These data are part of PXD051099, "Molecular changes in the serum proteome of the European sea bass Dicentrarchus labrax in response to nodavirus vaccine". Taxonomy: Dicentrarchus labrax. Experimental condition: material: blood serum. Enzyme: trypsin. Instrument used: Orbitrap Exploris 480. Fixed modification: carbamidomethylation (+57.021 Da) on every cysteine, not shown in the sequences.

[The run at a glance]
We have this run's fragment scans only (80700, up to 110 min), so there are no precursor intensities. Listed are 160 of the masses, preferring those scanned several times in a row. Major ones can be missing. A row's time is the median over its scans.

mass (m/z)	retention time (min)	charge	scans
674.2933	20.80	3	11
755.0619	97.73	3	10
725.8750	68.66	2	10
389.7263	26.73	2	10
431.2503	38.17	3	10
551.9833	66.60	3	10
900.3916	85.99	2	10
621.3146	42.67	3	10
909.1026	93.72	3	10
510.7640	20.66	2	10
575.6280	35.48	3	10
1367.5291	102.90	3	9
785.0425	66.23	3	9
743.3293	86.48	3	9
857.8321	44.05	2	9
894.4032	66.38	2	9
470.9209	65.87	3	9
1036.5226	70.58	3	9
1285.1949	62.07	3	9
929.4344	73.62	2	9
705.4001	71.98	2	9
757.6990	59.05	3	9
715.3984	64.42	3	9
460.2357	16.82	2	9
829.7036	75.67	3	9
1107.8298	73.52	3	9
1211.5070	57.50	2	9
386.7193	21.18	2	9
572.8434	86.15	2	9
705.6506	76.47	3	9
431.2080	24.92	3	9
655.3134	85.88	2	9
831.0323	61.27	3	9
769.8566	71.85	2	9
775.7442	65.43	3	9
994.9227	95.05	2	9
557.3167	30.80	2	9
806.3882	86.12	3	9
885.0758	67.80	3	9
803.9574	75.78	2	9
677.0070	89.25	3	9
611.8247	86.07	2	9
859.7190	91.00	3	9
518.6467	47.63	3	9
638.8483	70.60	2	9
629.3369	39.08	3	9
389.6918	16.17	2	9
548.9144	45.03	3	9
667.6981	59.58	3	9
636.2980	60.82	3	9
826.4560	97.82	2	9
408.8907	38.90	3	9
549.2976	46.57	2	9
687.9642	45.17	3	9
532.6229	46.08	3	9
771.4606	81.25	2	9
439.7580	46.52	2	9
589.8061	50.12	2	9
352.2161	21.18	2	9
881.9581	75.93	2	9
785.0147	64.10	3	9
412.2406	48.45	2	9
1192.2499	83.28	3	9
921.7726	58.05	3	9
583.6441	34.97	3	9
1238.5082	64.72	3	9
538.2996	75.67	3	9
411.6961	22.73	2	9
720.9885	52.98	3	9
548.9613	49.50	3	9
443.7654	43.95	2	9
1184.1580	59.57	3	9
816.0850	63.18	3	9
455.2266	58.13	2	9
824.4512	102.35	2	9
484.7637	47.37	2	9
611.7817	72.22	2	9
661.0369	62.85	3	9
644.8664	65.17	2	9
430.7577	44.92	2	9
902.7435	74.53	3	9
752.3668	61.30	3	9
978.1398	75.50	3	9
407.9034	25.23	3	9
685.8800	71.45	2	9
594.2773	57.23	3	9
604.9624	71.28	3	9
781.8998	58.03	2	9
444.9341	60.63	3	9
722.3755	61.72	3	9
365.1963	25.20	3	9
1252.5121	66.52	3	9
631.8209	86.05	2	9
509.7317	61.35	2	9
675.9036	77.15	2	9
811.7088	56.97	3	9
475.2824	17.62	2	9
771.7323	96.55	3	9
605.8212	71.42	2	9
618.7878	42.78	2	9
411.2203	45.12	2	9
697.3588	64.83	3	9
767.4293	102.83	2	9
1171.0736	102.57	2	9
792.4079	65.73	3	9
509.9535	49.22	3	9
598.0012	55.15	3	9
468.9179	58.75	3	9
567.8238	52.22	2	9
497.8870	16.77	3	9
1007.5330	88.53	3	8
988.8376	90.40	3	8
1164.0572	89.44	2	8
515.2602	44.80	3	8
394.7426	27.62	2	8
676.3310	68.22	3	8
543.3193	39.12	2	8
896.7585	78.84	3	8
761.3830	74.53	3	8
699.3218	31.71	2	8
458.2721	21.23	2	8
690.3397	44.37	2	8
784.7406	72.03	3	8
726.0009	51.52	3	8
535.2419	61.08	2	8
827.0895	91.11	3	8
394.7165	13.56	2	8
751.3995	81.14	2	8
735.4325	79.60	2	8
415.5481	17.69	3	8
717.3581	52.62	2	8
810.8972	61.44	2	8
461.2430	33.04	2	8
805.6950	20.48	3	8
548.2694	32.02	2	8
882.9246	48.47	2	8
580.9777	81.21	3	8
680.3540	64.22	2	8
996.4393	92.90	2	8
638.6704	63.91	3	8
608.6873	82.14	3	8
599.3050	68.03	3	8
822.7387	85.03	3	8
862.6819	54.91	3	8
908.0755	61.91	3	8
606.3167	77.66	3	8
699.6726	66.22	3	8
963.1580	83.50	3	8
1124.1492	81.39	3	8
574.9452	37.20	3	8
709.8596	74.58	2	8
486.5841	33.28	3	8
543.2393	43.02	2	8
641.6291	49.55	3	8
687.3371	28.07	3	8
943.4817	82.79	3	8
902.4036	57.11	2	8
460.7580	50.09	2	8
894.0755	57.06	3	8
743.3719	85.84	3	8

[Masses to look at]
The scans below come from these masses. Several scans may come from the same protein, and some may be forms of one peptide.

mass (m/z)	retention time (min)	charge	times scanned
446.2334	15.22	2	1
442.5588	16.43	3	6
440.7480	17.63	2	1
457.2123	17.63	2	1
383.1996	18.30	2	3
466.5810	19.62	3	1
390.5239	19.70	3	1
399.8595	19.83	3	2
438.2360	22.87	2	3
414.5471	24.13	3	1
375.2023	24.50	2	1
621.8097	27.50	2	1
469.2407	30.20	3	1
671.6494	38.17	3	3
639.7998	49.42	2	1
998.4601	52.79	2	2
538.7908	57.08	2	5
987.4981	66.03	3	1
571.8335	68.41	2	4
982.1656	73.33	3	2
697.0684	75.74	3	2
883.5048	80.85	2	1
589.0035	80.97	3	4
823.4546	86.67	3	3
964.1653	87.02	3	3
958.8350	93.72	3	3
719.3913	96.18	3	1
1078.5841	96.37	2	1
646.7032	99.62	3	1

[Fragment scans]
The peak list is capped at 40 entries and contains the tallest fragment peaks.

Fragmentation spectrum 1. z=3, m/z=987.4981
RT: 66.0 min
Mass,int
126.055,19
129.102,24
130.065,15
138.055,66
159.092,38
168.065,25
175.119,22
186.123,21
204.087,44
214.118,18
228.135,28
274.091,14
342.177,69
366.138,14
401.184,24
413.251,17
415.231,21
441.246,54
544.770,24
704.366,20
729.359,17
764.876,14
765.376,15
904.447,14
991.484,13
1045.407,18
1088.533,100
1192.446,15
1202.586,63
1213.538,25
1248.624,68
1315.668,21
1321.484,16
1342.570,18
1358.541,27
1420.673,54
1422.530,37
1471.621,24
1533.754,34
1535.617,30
What it could be:
#1 VVM(+15.99)DGVQKTEVWSAVLNPSAEGGSQTVR (probable, 90%)
Protein: Complement component c3b, tandem duplicate 1 (LOC127354096, A0A8C4GSL5)
Ion assignments: immonium W 159.092 | y1 175.119 | internal-GVQK 413.251 | y11²⁺ 544.770 | y7 704.366 | b13-H2O²⁺ 729.359 | b14-H2O²⁺ 764.876 | b14-NH3²⁺ 765.376 | y9 904.447 | y10 991.484 | y11 1088.533 | y13 1315.668
Probable second peptide in the scan: LNNVLTEM(+15.99)GMTDM(+15.99)FGDR (2+, m/z 988.43): b2 228.135 | b3 342.177 | b4 441.246 | y9 1045.407 | y10 1192.446 | y11 1321.484 | y12 1422.530 | y13 1535.617

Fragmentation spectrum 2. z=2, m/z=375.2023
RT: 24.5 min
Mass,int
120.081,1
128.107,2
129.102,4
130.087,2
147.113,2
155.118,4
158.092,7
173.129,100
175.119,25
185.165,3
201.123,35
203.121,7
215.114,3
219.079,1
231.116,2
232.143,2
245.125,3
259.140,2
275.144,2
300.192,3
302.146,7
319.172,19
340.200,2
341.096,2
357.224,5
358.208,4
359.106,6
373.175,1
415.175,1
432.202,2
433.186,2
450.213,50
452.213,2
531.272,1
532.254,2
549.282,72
What it could be:
#1 SLVMSGR (probable, 95%)
Protein: Complement component c3b, tandem duplicate 1 (LOC127354096, A0A8C4GSL5)
Ion assignments: y1-NH3 158.092 | a2 173.129 | y1 175.119 | b2 201.123 | internal-VM-CO 203.121 | y2-NH3 215.114 | internal-MS 219.079 | internal-VM 231.116 | y2 232.143 | y5²⁺ 275.144 | b3 300.192 | y3-NH3 302.146 | y3 319.172 | y4-H2O 432.202 | y4-NH3 433.186 | y4 450.213 | y5-H2O 531.272 | y5-NH3 532.254 | y5 549.282

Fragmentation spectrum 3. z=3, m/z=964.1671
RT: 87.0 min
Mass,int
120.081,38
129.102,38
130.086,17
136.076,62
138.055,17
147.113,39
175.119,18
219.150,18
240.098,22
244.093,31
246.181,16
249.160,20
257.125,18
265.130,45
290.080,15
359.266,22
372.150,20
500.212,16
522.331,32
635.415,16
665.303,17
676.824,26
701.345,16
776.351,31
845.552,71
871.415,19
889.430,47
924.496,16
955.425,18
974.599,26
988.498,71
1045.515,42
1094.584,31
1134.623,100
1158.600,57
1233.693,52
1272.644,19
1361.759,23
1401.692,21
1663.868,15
What it could be:
#1 VFSM(+15.99)AHSIVGINEQQVCEPLLYLVK (secure, 99%)
Protein: Complement component c3b, tandem duplicate 1 (LOC127354096, A0A8C4GSL5)
Ion assignments: immonium F 120.081 | y1-H2O 129.102 | y1-NH3 130.086 | immonium Y 136.076 | y1 147.113 | a2 219.150 | internal-NE 244.093 | y2 246.181 | internal-QQ 257.125 | internal-CE 290.080 | y3 359.266 | internal-NEQ 372.150 | internal-NEQQ 500.212 | y4 522.331 | y5 635.415 | b13²⁺ 701.345 | b7 776.351 | y7 845.552 | b8-H2O 871.415 | b8 889.430 | b9-CH4SO 924.496 | y8 974.599 | b9 988.498 | b10 1045.515 | y9 1134.623 | b11 1158.600 | y10 1233.693 | b12 1272.644 | y11 1361.759 | b13 1401.692

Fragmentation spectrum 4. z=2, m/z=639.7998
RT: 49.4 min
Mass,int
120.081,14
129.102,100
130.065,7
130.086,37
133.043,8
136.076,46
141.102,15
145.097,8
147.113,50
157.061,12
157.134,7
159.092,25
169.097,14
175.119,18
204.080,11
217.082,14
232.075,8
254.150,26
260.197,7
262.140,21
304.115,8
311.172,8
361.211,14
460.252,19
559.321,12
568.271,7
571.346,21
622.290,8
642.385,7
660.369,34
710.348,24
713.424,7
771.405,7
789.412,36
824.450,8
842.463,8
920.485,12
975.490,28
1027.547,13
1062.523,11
What it could be:
#1 TN(+0.98)SWETVGVER (secure, 98%)
Protein: Complement component c3b, tandem duplicate 1 (LOC127354096, A0A8C4GSL5)
Ion assignments: immonium W 159.092 | y1 175.119 | b2 217.082 | b3 304.115 | y4 460.252 | y5 559.321 | y6 660.369 | y7-H2O 771.405 | y7 789.412 | y8 975.490 | y9 1062.523

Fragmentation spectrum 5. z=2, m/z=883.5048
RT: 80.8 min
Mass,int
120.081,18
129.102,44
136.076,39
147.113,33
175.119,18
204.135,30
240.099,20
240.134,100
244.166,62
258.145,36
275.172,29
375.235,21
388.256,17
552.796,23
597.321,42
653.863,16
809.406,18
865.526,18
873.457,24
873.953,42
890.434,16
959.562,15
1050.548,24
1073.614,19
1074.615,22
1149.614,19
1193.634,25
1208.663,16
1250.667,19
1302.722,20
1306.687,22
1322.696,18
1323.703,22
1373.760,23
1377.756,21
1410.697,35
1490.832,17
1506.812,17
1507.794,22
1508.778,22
What it could be:
#1 RPYTVAIASYALALAGK as its M+1 isotope (probable, 90%)
Protein: Complement component c3b, tandem duplicate 1 (LOC127354096, A0A8C4GSL5)
Ion assignments: y1-H2O 129.102 | immonium Y 136.076 | y1 147.113 | y2 204.135 | y3-NH3 258.145 | y3 275.172 | y4 388.256 | b10-H2O²⁺ 552.796 | b11²⁺ 597.321 | b12²⁺ 653.863 | b11 1193.634 | b13 1377.756 | b14 1490.832

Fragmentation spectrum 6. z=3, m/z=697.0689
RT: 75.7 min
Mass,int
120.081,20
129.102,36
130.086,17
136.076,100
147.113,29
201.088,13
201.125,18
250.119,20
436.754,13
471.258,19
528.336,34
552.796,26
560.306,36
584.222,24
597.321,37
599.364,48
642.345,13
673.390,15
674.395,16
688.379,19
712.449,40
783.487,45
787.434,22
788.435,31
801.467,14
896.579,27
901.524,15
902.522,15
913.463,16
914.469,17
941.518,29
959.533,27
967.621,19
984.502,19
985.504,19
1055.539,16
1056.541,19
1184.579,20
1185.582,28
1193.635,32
What it could be:
#1 RPYTVAIASYALALAGKAPR (secure, 99%)
Protein: Complement component c3b, tandem duplicate 1 (LOC127354096, A0A8C4GSL5)
Ion assignments: immonium Y 136.076 | internal-TV 201.125 | b8²⁺ 436.754 | b10-H2O²⁺ 552.796 | b11²⁺ 597.321 | y6 599.364 | b6 688.379 | y7 712.449 | y8 783.487 | b7 801.467 | y9 896.579 | b9-H2O 941.518 | b9 959.533 | b11 1193.635

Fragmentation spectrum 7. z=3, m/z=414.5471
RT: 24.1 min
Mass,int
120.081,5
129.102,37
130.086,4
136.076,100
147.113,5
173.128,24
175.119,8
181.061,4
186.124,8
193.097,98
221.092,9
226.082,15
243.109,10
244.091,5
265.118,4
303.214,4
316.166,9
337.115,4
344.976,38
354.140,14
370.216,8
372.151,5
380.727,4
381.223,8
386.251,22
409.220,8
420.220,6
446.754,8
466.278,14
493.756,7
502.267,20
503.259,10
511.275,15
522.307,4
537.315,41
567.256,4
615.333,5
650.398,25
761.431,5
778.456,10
What it could be:
#1 GYENQLAYRK (secure, 99%)
Protein: Complement component c3b, tandem duplicate 1 (LOC127354096, A0A8C4GSL5)
Ion assignments: y1-H2O 129.102 | y1-NH3 130.086 | immonium Y 136.076 | y1 147.113 | a2 193.097 | b2 221.092 | internal-EN-H2O 226.082 | internal-NQ 243.109 | internal-EN 244.091 | y2 303.214 | internal-ENQ-H2O 354.140 | internal-ENQ 372.151 | y6-NH3²⁺ 381.223 | y7²⁺ 446.754 | y3 466.278 | y8-H2O²⁺ 502.267 | y8²⁺ 511.275 | y4 537.315 | y5 650.398 | y6-NH3 761.431 | y6 778.456

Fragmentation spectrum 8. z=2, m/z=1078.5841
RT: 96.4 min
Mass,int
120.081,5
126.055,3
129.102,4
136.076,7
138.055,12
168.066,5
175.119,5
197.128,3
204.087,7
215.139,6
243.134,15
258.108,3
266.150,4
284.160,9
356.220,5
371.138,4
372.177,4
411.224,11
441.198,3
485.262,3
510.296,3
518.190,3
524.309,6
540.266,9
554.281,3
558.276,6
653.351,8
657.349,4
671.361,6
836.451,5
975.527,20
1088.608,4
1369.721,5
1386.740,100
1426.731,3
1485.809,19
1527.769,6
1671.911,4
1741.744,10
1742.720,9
What it could be:
#1 IELESVVPNSLPETFINVR (probable, 90%)
Protein: Complement component c3b, tandem duplicate 1 (LOC127354096, A0A8C4GSL5)
Ion assignments: immonium F 120.081 | y1 175.119 | internal-VP 197.128 | a2 215.139 | b2 243.134 | b3 356.220 | internal-ELE 372.177 | b4 485.262 | b5-H2O 554.281 | b6-H2O 653.351 | b6 671.361 | y15²⁺ 836.451 | y8 975.527 | y9 1088.608 | y12-NH3 1369.721 | y12 1386.740 | y13 1485.809 | y15 1671.911

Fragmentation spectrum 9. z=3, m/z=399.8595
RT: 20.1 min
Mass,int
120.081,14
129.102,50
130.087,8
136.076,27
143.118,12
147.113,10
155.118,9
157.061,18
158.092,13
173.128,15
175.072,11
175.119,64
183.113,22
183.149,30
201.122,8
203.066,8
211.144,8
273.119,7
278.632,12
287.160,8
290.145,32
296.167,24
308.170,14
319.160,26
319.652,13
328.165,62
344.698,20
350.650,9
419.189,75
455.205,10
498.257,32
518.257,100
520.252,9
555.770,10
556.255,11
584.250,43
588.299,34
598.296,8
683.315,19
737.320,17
What it could be:
#1 SDGSYPPYRR (secure, 99%)
Protein: Complement component c3b, tandem duplicate 1 (LOC127354096, A0A8C4GSL5)
Ion assignments: immonium Y 136.076 | y1-NH3 158.092 | a2 175.072 | y1 175.119 | b2 203.066 | y5²⁺ 344.698 | y8²⁺ 498.257 | y9²⁺ 555.770

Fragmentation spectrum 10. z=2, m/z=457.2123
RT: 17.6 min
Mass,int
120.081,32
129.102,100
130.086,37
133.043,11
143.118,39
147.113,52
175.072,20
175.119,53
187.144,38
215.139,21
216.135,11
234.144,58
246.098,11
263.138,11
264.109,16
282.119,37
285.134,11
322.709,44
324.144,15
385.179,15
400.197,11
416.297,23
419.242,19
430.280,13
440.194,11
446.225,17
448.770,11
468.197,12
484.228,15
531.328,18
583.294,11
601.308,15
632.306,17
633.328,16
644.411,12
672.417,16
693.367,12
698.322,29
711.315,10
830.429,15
What it could be:
#1 GSHWPDSK (secure, 99%)
Protein: Complement component c3b, tandem duplicate 1 (LOC127354096, A0A8C4GSL5)
Ion assignments: y1-H2O 129.102 | y1-NH3 130.086 | y1 147.113 | y2-H2O 216.135 | y2 234.144 | b3-H2O 264.109 | b3 282.119 | y6²⁺ 385.179 | y4 446.225 | b4 468.197 | y5 632.306

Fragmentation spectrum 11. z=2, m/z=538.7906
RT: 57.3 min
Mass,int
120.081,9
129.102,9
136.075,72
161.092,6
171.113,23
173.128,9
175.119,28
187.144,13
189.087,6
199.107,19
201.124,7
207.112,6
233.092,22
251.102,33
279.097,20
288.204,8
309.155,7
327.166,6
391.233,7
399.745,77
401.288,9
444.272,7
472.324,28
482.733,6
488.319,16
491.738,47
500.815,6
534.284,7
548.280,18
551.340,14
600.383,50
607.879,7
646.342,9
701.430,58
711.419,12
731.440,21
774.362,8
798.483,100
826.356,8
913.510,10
What it could be:
#1 YDPTQALLR (secure, 99%)
Protein: Complement component c3b, tandem duplicate 1 (LOC127354096, A0A8C4GSL5)
Ion assignments: immonium Y 136.075 | internal-PT-CO 171.113 | y1 175.119 | internal-PT 199.107 | a2 251.102 | b2 279.097 | y2 288.204 | internal-PTQ-H2O 309.155 | internal-PTQ 327.166 | y7-NH3²⁺ 391.233 | y7²⁺ 399.745 | y3 401.288 | y4 472.324 | y5 600.383 | y6 701.430 | y7 798.483 | y8 913.510

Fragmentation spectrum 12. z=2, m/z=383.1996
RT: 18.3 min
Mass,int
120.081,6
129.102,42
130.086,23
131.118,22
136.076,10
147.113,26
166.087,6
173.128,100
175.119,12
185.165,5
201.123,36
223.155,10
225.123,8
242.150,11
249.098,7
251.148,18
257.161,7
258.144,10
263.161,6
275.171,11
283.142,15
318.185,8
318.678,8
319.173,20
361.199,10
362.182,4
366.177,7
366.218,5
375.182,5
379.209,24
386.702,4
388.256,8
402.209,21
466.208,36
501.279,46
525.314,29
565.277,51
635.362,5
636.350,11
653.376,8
Against scan 2, the neutral mass is about 15.99 Da heavier. The peaks in common include scan 2's b2, y1 and y3. Shifted by that mass, divided by the ion's charge: scan 2's y4 to 466.208, y5 to 565.277, y5²⁺ to 283.142.
What it could be:
#1 SLVM(+15.99)SGR (secure, 99%)
Protein: Complement component c3b, tandem duplicate 1 (LOC127354096, A0A8C4GSL5)
Ion assignments: a2 173.128 | y1 175.119 | b2 201.123 | y5²⁺ 283.142 | y3 319.173 | y4-CH4SO 402.209 | y4 466.208 | y5-CH4SO 501.279 | y5 565.277

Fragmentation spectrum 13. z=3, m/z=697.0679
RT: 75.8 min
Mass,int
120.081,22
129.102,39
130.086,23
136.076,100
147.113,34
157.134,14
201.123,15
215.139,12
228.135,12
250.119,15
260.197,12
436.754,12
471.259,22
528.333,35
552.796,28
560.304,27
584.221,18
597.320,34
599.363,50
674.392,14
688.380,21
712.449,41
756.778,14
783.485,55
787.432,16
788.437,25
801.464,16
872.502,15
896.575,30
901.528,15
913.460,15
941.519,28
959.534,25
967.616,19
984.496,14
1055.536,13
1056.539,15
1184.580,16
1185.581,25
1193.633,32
Same precursor as scan 6 and at about the same time. Recurring here: scan 6's b8²⁺, b9, b11, b11²⁺, y6, y7, y8 and y9.
What it could be:
#1 RPYTVAIASYALALAGKAPR (secure, 99%)
Protein: Complement component c3b, tandem duplicate 1 (LOC127354096, A0A8C4GSL5)
Ion assignments: immonium Y 136.076 | internal-TV 201.123 | b8²⁺ 436.754 | y5 528.333 | b10-H2O²⁺ 552.796 | b11²⁺ 597.320 | y6 599.363 | b6 688.380 | y7 712.449 | y8 783.485 | b7 801.464 | b8 872.502 | y9 896.575 | b9-H2O 941.519 | b9 959.534 | y10 967.616 | b11 1193.633

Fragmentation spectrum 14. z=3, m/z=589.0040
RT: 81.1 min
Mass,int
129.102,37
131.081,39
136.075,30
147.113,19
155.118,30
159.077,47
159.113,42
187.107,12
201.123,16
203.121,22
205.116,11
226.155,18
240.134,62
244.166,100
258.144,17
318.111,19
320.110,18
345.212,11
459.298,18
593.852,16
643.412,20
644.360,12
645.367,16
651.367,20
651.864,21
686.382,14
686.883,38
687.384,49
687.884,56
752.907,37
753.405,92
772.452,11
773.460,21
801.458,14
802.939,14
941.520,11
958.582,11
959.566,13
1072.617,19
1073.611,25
Relative to scan 13, this peptide measures about 324.19 Da lighter. Recurring here: that scan's b7. Shifted by that mass: scan 13's y8 to 459.298 (y5 here), y10 to 643.412 (y7 here).
What it could be:
#1 RPYTVAIASYALALAGK (probable, 90%)
Protein: Complement component c3b, tandem duplicate 1 (LOC127354096, A0A8C4GSL5)
Ion assignments: y1-H2O 129.102 | immonium Y 136.075 | y1 147.113 | y2-NH3 187.107 | y3-NH3 258.144 | y5 459.298 | y7 643.412 | b7 801.458 | b9-H2O 941.520

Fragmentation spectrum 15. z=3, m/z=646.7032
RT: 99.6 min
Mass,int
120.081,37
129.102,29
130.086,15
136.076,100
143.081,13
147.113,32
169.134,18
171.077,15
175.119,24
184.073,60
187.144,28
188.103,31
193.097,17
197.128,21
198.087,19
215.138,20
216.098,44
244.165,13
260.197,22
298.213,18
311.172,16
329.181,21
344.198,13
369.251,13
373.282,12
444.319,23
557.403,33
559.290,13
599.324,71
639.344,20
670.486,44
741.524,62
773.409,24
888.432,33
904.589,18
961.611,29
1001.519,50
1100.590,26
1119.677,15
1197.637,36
What it could be:
#1 NTLFTLEGTGYALLALIK (secure, 99%)
Protein: Complement component c3b, tandem duplicate 1 (LOC127354096, A0A8C4GSL5)
Ion assignments: immonium F 120.081 | y1-H2O 129.102 | y1-NH3 130.086 | immonium Y 136.076 | y1 147.113 | y3²⁺ 187.144 | a2 188.103 | internal-TL-H2O 197.128 | b2-H2O 198.087 | internal-TL 215.138 | b2 216.098 | y2 260.197 | internal-ALL 298.213 | b3-H2O 311.172 | b3 329.181 | internal-ALLA 369.251 | y3 373.282 | y4 444.319 | y5 557.403 | b5-H2O 559.290 | y6 670.486 | y7 741.524 | y8 904.589 | y9 961.611 | y11 1119.677

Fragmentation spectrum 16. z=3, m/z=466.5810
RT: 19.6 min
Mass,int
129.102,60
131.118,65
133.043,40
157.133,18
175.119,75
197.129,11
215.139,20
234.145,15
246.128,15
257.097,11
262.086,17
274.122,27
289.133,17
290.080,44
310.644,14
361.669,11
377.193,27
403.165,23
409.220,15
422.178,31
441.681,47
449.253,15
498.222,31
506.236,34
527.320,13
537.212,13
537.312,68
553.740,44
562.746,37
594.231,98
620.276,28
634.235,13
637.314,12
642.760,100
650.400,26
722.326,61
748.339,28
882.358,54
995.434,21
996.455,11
Against scan 7, this peptide measures about 156.10 Da heavier. The peaks in common include that scan's y4 and y5. Moved by the same mass: that scan's b2 to 377.193 (b3 here).
What it could be:
#1 RGYENQLAYRK (secure, 99%)
Protein: Complement component c3b, tandem duplicate 1 (LOC127354096, A0A8C4GSL5)
Ion assignments: y1-H2O 129.102 | b5²⁺ 310.644 | b3 377.193 | y3-NH3 449.253 | b4 506.236 | y4 537.312 | b5 620.276 | y5 650.400 | b6 748.339
Probable second peptide in the scan: LCELCKGDCSR (3+, m/z 466.54): y1 175.119 | b2 274.122 | b3 403.165 | y4 537.212 | y5 594.231 | y6 722.326 | y7 882.358

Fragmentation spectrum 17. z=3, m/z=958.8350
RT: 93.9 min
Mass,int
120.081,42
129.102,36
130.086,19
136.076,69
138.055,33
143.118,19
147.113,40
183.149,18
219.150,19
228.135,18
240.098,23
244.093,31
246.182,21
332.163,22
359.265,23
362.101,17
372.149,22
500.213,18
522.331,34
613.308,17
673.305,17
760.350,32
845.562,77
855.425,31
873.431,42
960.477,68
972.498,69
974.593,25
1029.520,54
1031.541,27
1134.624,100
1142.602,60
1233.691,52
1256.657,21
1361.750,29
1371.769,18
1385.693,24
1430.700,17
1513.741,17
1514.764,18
Against scan 3, the neutral mass is about 16.00 Da lighter. Recurring here: scan 3's y1, y2, y3, y4, y8, y9, y10 and y11. Shifted by that mass: that scan's b7 to 760.350, b8 to 873.431, b9 to 972.498, b10 to 1029.520, b11 to 1142.602.
What it could be:
#1 VFSMAHSIVGINEQQVCEPLLYLVK (secure, 99%)
Protein: Complement component c3b, tandem duplicate 1 (LOC127354096, A0A8C4GSL5)
Ion assignments: immonium F 120.081 | y1-H2O 129.102 | y1-NH3 130.086 | immonium Y 136.076 | y1 147.113 | a2 219.150 | internal-IN 228.135 | internal-NE 244.093 | y2 246.182 | y3 359.265 | internal-NEQ 372.149 | internal-NEQQ 500.213 | y4 522.331 | b7 760.350 | b8-H2O 855.425 | b8 873.431 | b9 972.498 | y8 974.593 | b10 1029.520 | y9 1134.624 | b11 1142.602 | y10 1233.691 | b12 1256.657 | y11 1361.750 | b13 1385.693 | b14 1513.741

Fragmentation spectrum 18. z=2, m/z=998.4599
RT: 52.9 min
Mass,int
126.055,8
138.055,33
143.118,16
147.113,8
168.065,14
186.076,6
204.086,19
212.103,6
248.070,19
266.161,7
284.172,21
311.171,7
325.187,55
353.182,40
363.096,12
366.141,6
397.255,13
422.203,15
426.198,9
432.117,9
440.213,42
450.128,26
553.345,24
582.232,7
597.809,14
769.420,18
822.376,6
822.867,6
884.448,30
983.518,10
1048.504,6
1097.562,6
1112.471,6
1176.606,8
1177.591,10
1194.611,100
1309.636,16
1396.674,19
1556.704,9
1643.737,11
What it could be:
#1 (-17.03)-QAGISCSDPNVDTDGVIHK (secure, 99%)
Protein: Complement component c3b, tandem duplicate 1 (LOC127354096, A0A8C4GSL5)
Ion assignments: y1 147.113 | a3 212.103 | internal-SC 248.070 | y2-H2O 266.161 | y2 284.172 | internal-PNV 311.171 | a4 325.187 | b4 353.182 | internal-CSD 363.096 | y3 397.255 | b5-H2O 422.203 | internal-DPNV 426.198 | b5 440.213 | internal-SCSD 450.128 | y5 553.345 | b6-H2O 582.232 | y11²⁺ 597.809 | y7 769.420 | y15²⁺ 822.376 | y8 884.448 | y9 983.518 | y10 1097.562 | b11 1112.471 | y11-H2O 1176.606 | y11-NH3 1177.591 | y11 1194.611 | y12 1309.636 | y13 1396.674 | y14 1556.704 | y15 1643.737

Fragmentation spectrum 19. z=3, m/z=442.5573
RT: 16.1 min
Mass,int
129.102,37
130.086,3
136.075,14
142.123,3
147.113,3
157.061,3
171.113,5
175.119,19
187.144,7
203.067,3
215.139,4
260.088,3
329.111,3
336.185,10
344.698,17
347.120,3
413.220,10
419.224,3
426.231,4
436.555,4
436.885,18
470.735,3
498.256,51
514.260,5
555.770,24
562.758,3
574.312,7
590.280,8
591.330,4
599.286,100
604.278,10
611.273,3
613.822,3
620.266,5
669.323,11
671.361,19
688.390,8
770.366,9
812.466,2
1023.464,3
Compared with scan 9, this peptide measures about 128.09 Da heavier. Recurring here: that scan's y1, y5²⁺, y8²⁺ and y9²⁺.
What it could be:
#1 KSDGSYPPYRR (secure, 99%)
Protein: Complement component c3b, tandem duplicate 1 (LOC127354096, A0A8C4GSL5)
Ion assignments: immonium Y 136.075 | y1 175.119 | internal-SD 203.067 | internal-SDG 260.088 | y5-NH3²⁺ 336.185 | y5²⁺ 344.698 | internal-SDGS 347.120 | y6²⁺ 426.231 | precursor-H2O³⁺ 436.555 | precursor-NH3³⁺ 436.885 | y8²⁺ 498.256 | y9²⁺ 555.770 | y4-NH3 574.312 | y10-H2O²⁺ 590.280 | y4 591.330 | y10²⁺ 599.286 | b6-H2O 620.266 | y5-NH3 671.361 | y5 688.390

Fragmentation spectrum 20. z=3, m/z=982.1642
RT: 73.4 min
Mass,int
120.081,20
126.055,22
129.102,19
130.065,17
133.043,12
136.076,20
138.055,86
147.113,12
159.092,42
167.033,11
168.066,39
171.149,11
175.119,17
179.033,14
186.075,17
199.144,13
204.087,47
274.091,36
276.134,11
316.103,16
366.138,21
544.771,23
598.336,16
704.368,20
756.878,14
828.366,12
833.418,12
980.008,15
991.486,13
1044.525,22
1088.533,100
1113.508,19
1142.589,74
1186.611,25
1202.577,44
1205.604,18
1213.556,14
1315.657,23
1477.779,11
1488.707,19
Against scan 1, the neutral mass is about 16.00 Da lighter. Shared peaks include scan 1's y1, y7, y10, y11, y11²⁺ and y13.
What it could be:
#1 VVMDGVQKTEVWSAVLNPSAEGGSQTVR (probable, 90%)
Protein: Complement component c3b, tandem duplicate 1 (LOC127354096, A0A8C4GSL5)
Ion assignments: immonium W 159.092 | a2 171.149 | y1 175.119 | b2 199.144 | y11²⁺ 544.771 | y7 704.368 | b14-H2O²⁺ 756.878 | y8 833.418 | y10 991.486 | y20²⁺ 1044.525 | y11 1088.533 | b11 1186.611 | y12 1202.577 | y13 1315.657

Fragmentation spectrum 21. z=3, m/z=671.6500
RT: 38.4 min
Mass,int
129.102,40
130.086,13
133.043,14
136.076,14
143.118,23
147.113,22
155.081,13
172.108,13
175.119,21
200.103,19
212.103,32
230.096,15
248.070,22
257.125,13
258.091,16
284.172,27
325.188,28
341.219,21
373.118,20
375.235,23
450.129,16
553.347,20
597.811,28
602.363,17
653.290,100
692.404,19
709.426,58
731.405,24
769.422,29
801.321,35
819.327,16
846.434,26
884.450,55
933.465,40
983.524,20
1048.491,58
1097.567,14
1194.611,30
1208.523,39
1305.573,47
Relative to scan 18, this peptide measures about 17.02 Da heavier. Shared peaks include scan 18's y2, y5, y7, y8, y9, y10, y11 and y11²⁺.
What it could be:
#1 QAGISCSDPNVDTDGVIHK (secure, 99%)
Protein: Complement component c3b, tandem duplicate 1 (LOC127354096, A0A8C4GSL5)
Ion assignments: y1-H2O 129.102 | y1-NH3 130.086 | immonium C(cam) 133.043 | y1 147.113 | a2 172.108 | b2 200.103 | b3 257.125 | y2 284.172 | internal-SCSD 450.129 | y5 553.347 | y11²⁺ 597.811 | y7 769.422 | b8-H2O 801.321 | b8 819.327 | y8 884.450 | y9 983.524 | y10 1097.567 | y11 1194.611

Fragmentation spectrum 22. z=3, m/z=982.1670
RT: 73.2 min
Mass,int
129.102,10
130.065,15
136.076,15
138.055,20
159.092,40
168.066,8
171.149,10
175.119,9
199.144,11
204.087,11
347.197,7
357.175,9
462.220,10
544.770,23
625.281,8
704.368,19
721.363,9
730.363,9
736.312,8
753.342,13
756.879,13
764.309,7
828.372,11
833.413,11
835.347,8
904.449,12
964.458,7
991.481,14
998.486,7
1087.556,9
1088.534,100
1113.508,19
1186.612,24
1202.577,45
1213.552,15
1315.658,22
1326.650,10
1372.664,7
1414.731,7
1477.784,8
The same precursor as scan 20 and at about the same time. Shared peaks include scan 20's y1, y7, y8, y10, y11, y11²⁺, y12 and y13.
What it could be:
#1 VVMDGVQKTEVWSAVLNPSAEGGSQTVR (probable, 90%)
Protein: Complement component c3b, tandem duplicate 1 (LOC127354096, A0A8C4GSL5)
Ion assignments: immonium W 159.092 | a2 171.149 | y1 175.119 | b2 199.144 | y11²⁺ 544.770 | y7 704.368 | b13-H2O²⁺ 721.363 | b13²⁺ 730.363 | b14-H2O²⁺ 756.879 | y8 833.413 | y9 904.449 | y10 991.481 | b10 1087.556 | y11 1088.534 | b11 1186.612 | y12 1202.577 | y13 1315.658 | y14 1414.731

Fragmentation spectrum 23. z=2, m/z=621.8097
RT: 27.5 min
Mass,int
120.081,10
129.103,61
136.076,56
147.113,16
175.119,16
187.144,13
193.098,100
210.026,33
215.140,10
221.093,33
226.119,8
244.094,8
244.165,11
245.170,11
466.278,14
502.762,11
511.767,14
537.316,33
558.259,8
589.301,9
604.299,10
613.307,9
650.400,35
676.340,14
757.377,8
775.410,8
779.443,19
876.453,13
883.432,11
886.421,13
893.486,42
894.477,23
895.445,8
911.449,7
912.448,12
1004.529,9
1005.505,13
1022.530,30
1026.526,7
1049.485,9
Relative to scan 7, the neutral mass is about 0.99 Da heavier. Shared peaks include that scan's b2, y1, y3, y4 and y5. Moved by the same mass, divided by the ion's charge: that scan's y6 to 779.443, y8²⁺ to 511.767.
What it could be:
#1 GYENQ(+0.98)LAYRK (secure, 99%)
Protein: Complement component c3b, tandem duplicate 1 (LOC127354096, A0A8C4GSL5)
Ion assignments: y1-H2O 129.103 | immonium Y 136.076 | y1 147.113 | a2 193.098 | b2 221.093 | internal-EN 244.094 | y3 466.278 | y8-H2O²⁺ 502.762 | y8²⁺ 511.767 | y4 537.316 | y5 650.400 | y6 779.443 | y7-NH3 876.453 | y7 893.486 | y8-NH3 1005.505 | y8 1022.530

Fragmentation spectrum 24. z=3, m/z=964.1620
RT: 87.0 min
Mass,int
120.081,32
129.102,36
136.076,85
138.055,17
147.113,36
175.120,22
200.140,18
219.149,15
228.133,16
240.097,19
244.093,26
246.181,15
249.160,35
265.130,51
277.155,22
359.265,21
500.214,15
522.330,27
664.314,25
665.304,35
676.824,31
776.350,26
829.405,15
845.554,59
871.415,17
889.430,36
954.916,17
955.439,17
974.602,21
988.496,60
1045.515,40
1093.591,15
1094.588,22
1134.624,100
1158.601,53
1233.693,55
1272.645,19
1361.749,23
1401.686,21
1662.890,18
Same precursor as scan 3 and at about the same time. Recurring here: scan 3's y2, y3, y4, y7, y8, y9, y10 and y11.
What it could be:
#1 VFSM(+15.99)AHSIVGINEQQVCEPLLYLVK (secure, 99%)
Protein: Complement component c3b, tandem duplicate 1 (LOC127354096, A0A8C4GSL5)
Ion assignments: immonium F 120.081 | y1-H2O 129.102 | immonium Y 136.076 | y1 147.113 | internal-IN-CO 200.140 | a2 219.149 | internal-IN 228.133 | internal-NE 244.093 | y2 246.181 | internal-LY-CO 249.160 | internal-LY 277.155 | y3 359.265 | internal-NEQQ 500.214 | y4 522.330 | b7 776.350 | b15²⁺ 829.405 | y7 845.554 | b8-H2O 871.415 | b8 889.430 | y8 974.602 | b9 988.496 | b10 1045.515 | y9 1134.624 | b11 1158.601 | y10 1233.693 | b12 1272.645 | y11 1361.749 | b13 1401.686

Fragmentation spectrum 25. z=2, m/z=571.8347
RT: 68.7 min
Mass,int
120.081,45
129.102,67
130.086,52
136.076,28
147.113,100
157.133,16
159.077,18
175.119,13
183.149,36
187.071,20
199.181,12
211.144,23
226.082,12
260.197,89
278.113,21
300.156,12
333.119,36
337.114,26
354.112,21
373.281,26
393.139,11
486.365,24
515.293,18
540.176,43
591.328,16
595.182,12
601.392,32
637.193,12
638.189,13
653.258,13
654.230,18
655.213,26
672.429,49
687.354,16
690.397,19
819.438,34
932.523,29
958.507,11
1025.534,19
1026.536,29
What it could be:
#1 LPLEVMVVSR (secure, 99%)
Protein: Complement component c3b, tandem duplicate 1 (LOC127354096, A0A8C4GSL5)
Ion assignments: y1 175.119 | a2 183.149 | b2 211.144 | y9²⁺ 515.293 | y5 591.328 | y6 690.397 | y7 819.438 | y8 932.523

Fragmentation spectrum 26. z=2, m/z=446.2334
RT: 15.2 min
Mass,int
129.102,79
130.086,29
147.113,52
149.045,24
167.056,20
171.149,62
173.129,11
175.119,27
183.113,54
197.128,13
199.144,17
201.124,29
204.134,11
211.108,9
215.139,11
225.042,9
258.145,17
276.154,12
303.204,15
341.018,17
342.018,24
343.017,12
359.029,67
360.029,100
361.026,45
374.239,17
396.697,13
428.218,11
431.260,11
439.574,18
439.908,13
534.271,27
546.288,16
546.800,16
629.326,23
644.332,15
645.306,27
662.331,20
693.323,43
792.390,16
What it could be:
#1 VVM(+15.99)DGVQK (secure, 99%)
Protein: Complement component c3b, tandem duplicate 1 (LOC127354096, A0A8C4GSL5)
Ion assignments: y1-H2O 129.102 | y1-NH3 130.086 | y1 147.113 | a2 171.149 | b2 199.144 | y2-NH3 258.145 | y3 374.239 | y7²⁺ 396.697 | y4 431.260 | y5 546.288 | y6-CH4SO 629.326 | y6 693.323 | y7 792.390

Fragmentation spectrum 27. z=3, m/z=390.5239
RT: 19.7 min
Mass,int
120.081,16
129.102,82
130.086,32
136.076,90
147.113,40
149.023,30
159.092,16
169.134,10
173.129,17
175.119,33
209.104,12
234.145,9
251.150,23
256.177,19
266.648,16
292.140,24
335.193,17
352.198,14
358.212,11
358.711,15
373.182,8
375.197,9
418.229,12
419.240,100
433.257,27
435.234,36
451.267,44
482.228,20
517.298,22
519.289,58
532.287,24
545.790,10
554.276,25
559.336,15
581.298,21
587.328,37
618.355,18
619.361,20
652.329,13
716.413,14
Relative to scan 19, this peptide measures about 156.10 Da lighter. Shared peaks include that scan's y1. Moved by the same mass, divided by the ion's charge: that scan's y4 to 435.234 (y3 here), y5 to 532.287 (y4 here), y5²⁺ to 266.648 (y4²⁺ here).
What it could be:
#1 KSDGSYPPYR (probable, 90%)
Protein: Complement component c3b, tandem duplicate 1 (LOC127354096, A0A8C4GSL5)
Ion assignments: immonium Y 136.076 | y1 175.119 | y4²⁺ 266.648 | y3 435.234 | y4 532.287

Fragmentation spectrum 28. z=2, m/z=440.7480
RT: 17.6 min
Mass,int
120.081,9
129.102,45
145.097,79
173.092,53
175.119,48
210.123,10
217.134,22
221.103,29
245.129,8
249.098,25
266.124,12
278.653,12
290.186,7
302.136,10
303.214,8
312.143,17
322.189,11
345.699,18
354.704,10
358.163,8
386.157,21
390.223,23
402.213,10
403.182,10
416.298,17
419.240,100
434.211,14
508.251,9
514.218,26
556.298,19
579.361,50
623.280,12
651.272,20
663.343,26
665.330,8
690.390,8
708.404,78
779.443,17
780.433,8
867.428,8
What it could be:
#1 TAEYLKR (secure, 99%)
Protein: Complement component c3b, tandem duplicate 1 (LOC127354096, A0A8C4GSL5)
Ion assignments: a2 145.097 | b2 173.092 | y1 175.119 | y4²⁺ 290.186 | b3 302.136 | y2 303.214 | y5-H2O²⁺ 345.699 | y5²⁺ 354.704 | y6²⁺ 390.223 | y3 416.298 | y4 579.361 | y5-H2O 690.390 | y5 708.404 | y6 779.443

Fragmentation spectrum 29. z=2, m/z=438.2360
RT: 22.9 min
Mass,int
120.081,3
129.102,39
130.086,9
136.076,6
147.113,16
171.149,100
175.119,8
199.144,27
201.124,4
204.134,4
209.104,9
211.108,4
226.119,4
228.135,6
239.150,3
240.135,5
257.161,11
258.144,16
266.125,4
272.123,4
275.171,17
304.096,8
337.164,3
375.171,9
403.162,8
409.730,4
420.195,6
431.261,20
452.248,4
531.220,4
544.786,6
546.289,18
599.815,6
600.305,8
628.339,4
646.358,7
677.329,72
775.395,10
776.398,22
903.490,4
Relative to scan 26, this peptide measures about 15.99 Da lighter. Recurring here: that scan's b2, y1, y4 and y5. Moved by the same mass: scan 26's y6 to 677.329, y7 to 776.398.
What it could be:
#1 VVMDGVQK (secure, 99%)
Protein: Complement component c3b, tandem duplicate 1 (LOC127354096, A0A8C4GSL5)
Ion assignments: y1-H2O 129.102 | y1-NH3 130.086 | y1 147.113 | a2 171.149 | b2 199.144 | internal-VQ 228.135 | y2-H2O 257.161 | y2-NH3 258.144 | internal-DGV 272.123 | y2 275.171 | internal-MDG 304.096 | internal-VMDG 403.162 | y4 431.261 | y5 546.289 | y6 677.329 | y7 776.398

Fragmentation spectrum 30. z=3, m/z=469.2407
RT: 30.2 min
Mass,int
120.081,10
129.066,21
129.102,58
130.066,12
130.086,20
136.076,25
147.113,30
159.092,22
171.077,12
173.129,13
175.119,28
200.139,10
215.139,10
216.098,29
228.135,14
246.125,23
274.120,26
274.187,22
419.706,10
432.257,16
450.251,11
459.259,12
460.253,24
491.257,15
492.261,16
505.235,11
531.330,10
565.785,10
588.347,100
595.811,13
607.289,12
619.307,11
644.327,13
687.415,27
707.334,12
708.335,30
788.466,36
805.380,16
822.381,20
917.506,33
What it could be:
#1 TNSWETVGVERK (secure, 99%)
Protein: Complement component c3b, tandem duplicate 1 (LOC127354096, A0A8C4GSL5)
Ion assignments: y1-H2O 129.102 | y1-NH3 130.086 | y1 147.113 | immonium W 159.092 | b2 216.098 | internal-SW-CO 246.125 | internal-SW 274.120 | y3 432.257 | y8-H2O²⁺ 450.251 | y8²⁺ 459.259 | y4 531.330 | y5 588.347 | y10²⁺ 595.811 | y11-NH3²⁺ 644.327 | y6 687.415 | y7 788.466 | y8 917.506

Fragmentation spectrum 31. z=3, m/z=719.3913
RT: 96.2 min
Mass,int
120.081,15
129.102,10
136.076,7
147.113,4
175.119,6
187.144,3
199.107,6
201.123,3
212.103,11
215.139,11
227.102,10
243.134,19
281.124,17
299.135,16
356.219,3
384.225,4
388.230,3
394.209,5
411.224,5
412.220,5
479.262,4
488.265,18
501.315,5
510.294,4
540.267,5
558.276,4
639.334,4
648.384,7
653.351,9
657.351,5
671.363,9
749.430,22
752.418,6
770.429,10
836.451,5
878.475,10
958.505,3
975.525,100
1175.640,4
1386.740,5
Same neutral mass as scan 8, in a different charge state and at about the same time. Shared peaks include that scan's b2, b3, b6, y1, y8, y12 and y15²⁺.
What it could be:
#1 IELESVVPNSLPETFINVR (secure, 99%)
Protein: Complement component c3b, tandem duplicate 1 (LOC127354096, A0A8C4GSL5)
Ion assignments: immonium F 120.081 | y1 175.119 | internal-PE-CO 199.107 | internal-SL 201.123 | internal-PN 212.103 | a2 215.139 | internal-PE 227.102 | b2 243.134 | internal-PNS-H2O 281.124 | internal-PNS 299.135 | b3 356.219 | y3 388.230 | internal-PNSL 412.220 | y8-H2O²⁺ 479.262 | y8²⁺ 488.265 | y4 501.315 | y5 648.384 | b6-H2O 653.351 | b6 671.363 | y6 749.430 | b7-H2O 752.418 | b7 770.429 | y15²⁺ 836.451 | y7 878.475 | y8-NH3 958.505 | y8 975.525 | y10 1175.640 | y12 1386.740

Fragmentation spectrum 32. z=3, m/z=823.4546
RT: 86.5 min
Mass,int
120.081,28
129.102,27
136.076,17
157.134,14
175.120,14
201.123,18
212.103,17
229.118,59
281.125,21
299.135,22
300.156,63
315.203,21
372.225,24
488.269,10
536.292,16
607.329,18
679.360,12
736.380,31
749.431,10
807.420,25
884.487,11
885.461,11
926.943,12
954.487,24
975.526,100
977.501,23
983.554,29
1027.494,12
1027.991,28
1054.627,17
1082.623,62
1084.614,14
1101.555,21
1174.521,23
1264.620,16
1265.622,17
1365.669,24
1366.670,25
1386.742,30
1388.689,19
Against scan 8, the neutral mass is about 312.19 Da heavier. Shared peaks include scan 8's y1, y8 and y12. Moved by the same mass: scan 8's b6 to 983.554 (b9 here).
What it could be:
#1 VGRIELESVVPNSLPETFINVR (probable, 90%)
Protein: Complement component c3b, tandem duplicate 1 (LOC127354096, A0A8C4GSL5)
Ion assignments: immonium F 120.081 | a2 129.102 | y1 175.120 | internal-PNS-H2O 281.125 | internal-PNS 299.135 | y8²⁺ 488.269 | y9-NH3²⁺ 536.292 | y6 749.431 | b8 884.487 | y8 975.526 | b9 983.554 | a10 1054.627 | b10 1082.623 | y12 1386.742
Probable second peptide in the scan: IDAITTDDAGKTYFFAGPIYMR (3+, m/z 822.74): b2 229.118 | b3 300.156 | y5 679.360 | y6 736.380 | y7 807.420 | y8 954.487 | y9 1101.555 | y10 1264.620 | y11 1365.669

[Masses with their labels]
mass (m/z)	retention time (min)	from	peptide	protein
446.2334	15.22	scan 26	VVM(+15.99)DGVQK	Complement component c3b, tandem duplicate 1 (A0A8C4GSL5)
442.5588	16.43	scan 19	KSDGSYPPYRR	Complement component c3b, tandem duplicate 1 (A0A8C4GSL5)
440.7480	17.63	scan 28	TAEYLKR	Complement component c3b, tandem duplicate 1 (A0A8C4GSL5)
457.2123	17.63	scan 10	GSHWPDSK	Complement component c3b, tandem duplicate 1 (A0A8C4GSL5)
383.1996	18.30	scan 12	SLVM(+15.99)SGR	Complement component c3b, tandem duplicate 1 (A0A8C4GSL5)
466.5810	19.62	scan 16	RGYENQLAYRK	Complement component c3b, tandem duplicate 1 (A0A8C4GSL5)
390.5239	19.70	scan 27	KSDGSYPPYR	Complement component c3b, tandem duplicate 1 (A0A8C4GSL5)
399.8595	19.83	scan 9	SDGSYPPYRR	Complement component c3b, tandem duplicate 1 (A0A8C4GSL5)
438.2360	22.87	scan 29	VVMDGVQK	Complement component c3b, tandem duplicate 1 (A0A8C4GSL5)
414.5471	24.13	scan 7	GYENQLAYRK	Complement component c3b, tandem duplicate 1 (A0A8C4GSL5)
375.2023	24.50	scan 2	SLVMSGR	Complement component c3b, tandem duplicate 1 (A0A8C4GSL5)
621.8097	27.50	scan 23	GYENQ(+0.98)LAYRK	Complement component c3b, tandem duplicate 1 (A0A8C4GSL5)
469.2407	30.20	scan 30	TNSWETVGVERK	Complement component c3b, tandem duplicate 1 (A0A8C4GSL5)
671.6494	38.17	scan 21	QAGISCSDPNVDTDGVIHK	Complement component c3b, tandem duplicate 1 (A0A8C4GSL5)
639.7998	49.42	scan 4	TN(+0.98)SWETVGVER	Complement component c3b, tandem duplicate 1 (A0A8C4GSL5)
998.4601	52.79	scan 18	(-17.03)-QAGISCSDPNVDTDGVIHK	Complement component c3b, tandem duplicate 1 (A0A8C4GSL5)
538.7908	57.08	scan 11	YDPTQALLR	Complement component c3b, tandem duplicate 1 (A0A8C4GSL5)
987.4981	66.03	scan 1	VVM(+15.99)DGVQKTEVWSAVLNPSAEGGSQTVR	Complement component c3b, tandem duplicate 1 (A0A8C4GSL5)
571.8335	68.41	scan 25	LPLEVMVVSR	Complement component c3b, tandem duplicate 1 (A0A8C4GSL5)
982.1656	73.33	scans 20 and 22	VVMDGVQKTEVWSAVLNPSAEGGSQTVR	Complement component c3b, tandem duplicate 1 (A0A8C4GSL5)
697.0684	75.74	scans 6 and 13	RPYTVAIASYALALAGKAPR	Complement component c3b, tandem duplicate 1 (A0A8C4GSL5)
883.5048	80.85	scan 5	RPYTVAIASYALALAGK as its M+1 isotope	Complement component c3b, tandem duplicate 1 (A0A8C4GSL5)
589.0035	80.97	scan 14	RPYTVAIASYALALAGK	Complement component c3b, tandem duplicate 1 (A0A8C4GSL5)
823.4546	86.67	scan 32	VGRIELESVVPNSLPETFINVR	Complement component c3b, tandem duplicate 1 (A0A8C4GSL5)
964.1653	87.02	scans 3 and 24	VFSM(+15.99)AHSIVGINEQQVCEPLLYLVK	Complement component c3b, tandem duplicate 1 (A0A8C4GSL5)
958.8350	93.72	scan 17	VFSMAHSIVGINEQQVCEPLLYLVK	Complement component c3b, tandem duplicate 1 (A0A8C4GSL5)
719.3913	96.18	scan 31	IELESVVPNSLPETFINVR	Complement component c3b, tandem duplicate 1 (A0A8C4GSL5)
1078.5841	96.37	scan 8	IELESVVPNSLPETFINVR	Complement component c3b, tandem duplicate 1 (A0A8C4GSL5)
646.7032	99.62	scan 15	NTLFTLEGTGYALLALIK	Complement component c3b, tandem duplicate 1 (A0A8C4GSL5)

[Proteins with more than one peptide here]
- Scans 1, 2, 3, 4, 5, 6, 7, 8, 9, 10, 11, 12, 13, 14, 15, 16, 17, 18, 19, 20, 21, 22, 23, 24, 25, 26, 27, 28, 29, 30, 31 and 32: 21 peptides of Complement component c3b, tandem duplicate 1 (LOC127354096, A0A8C4GSL5). These scans cover residues 1025-1034, 1047-1096, 1144-1155, 1164-1184, 1198-1222, 1268-1329 and 1335-1360 of its 1784 residues.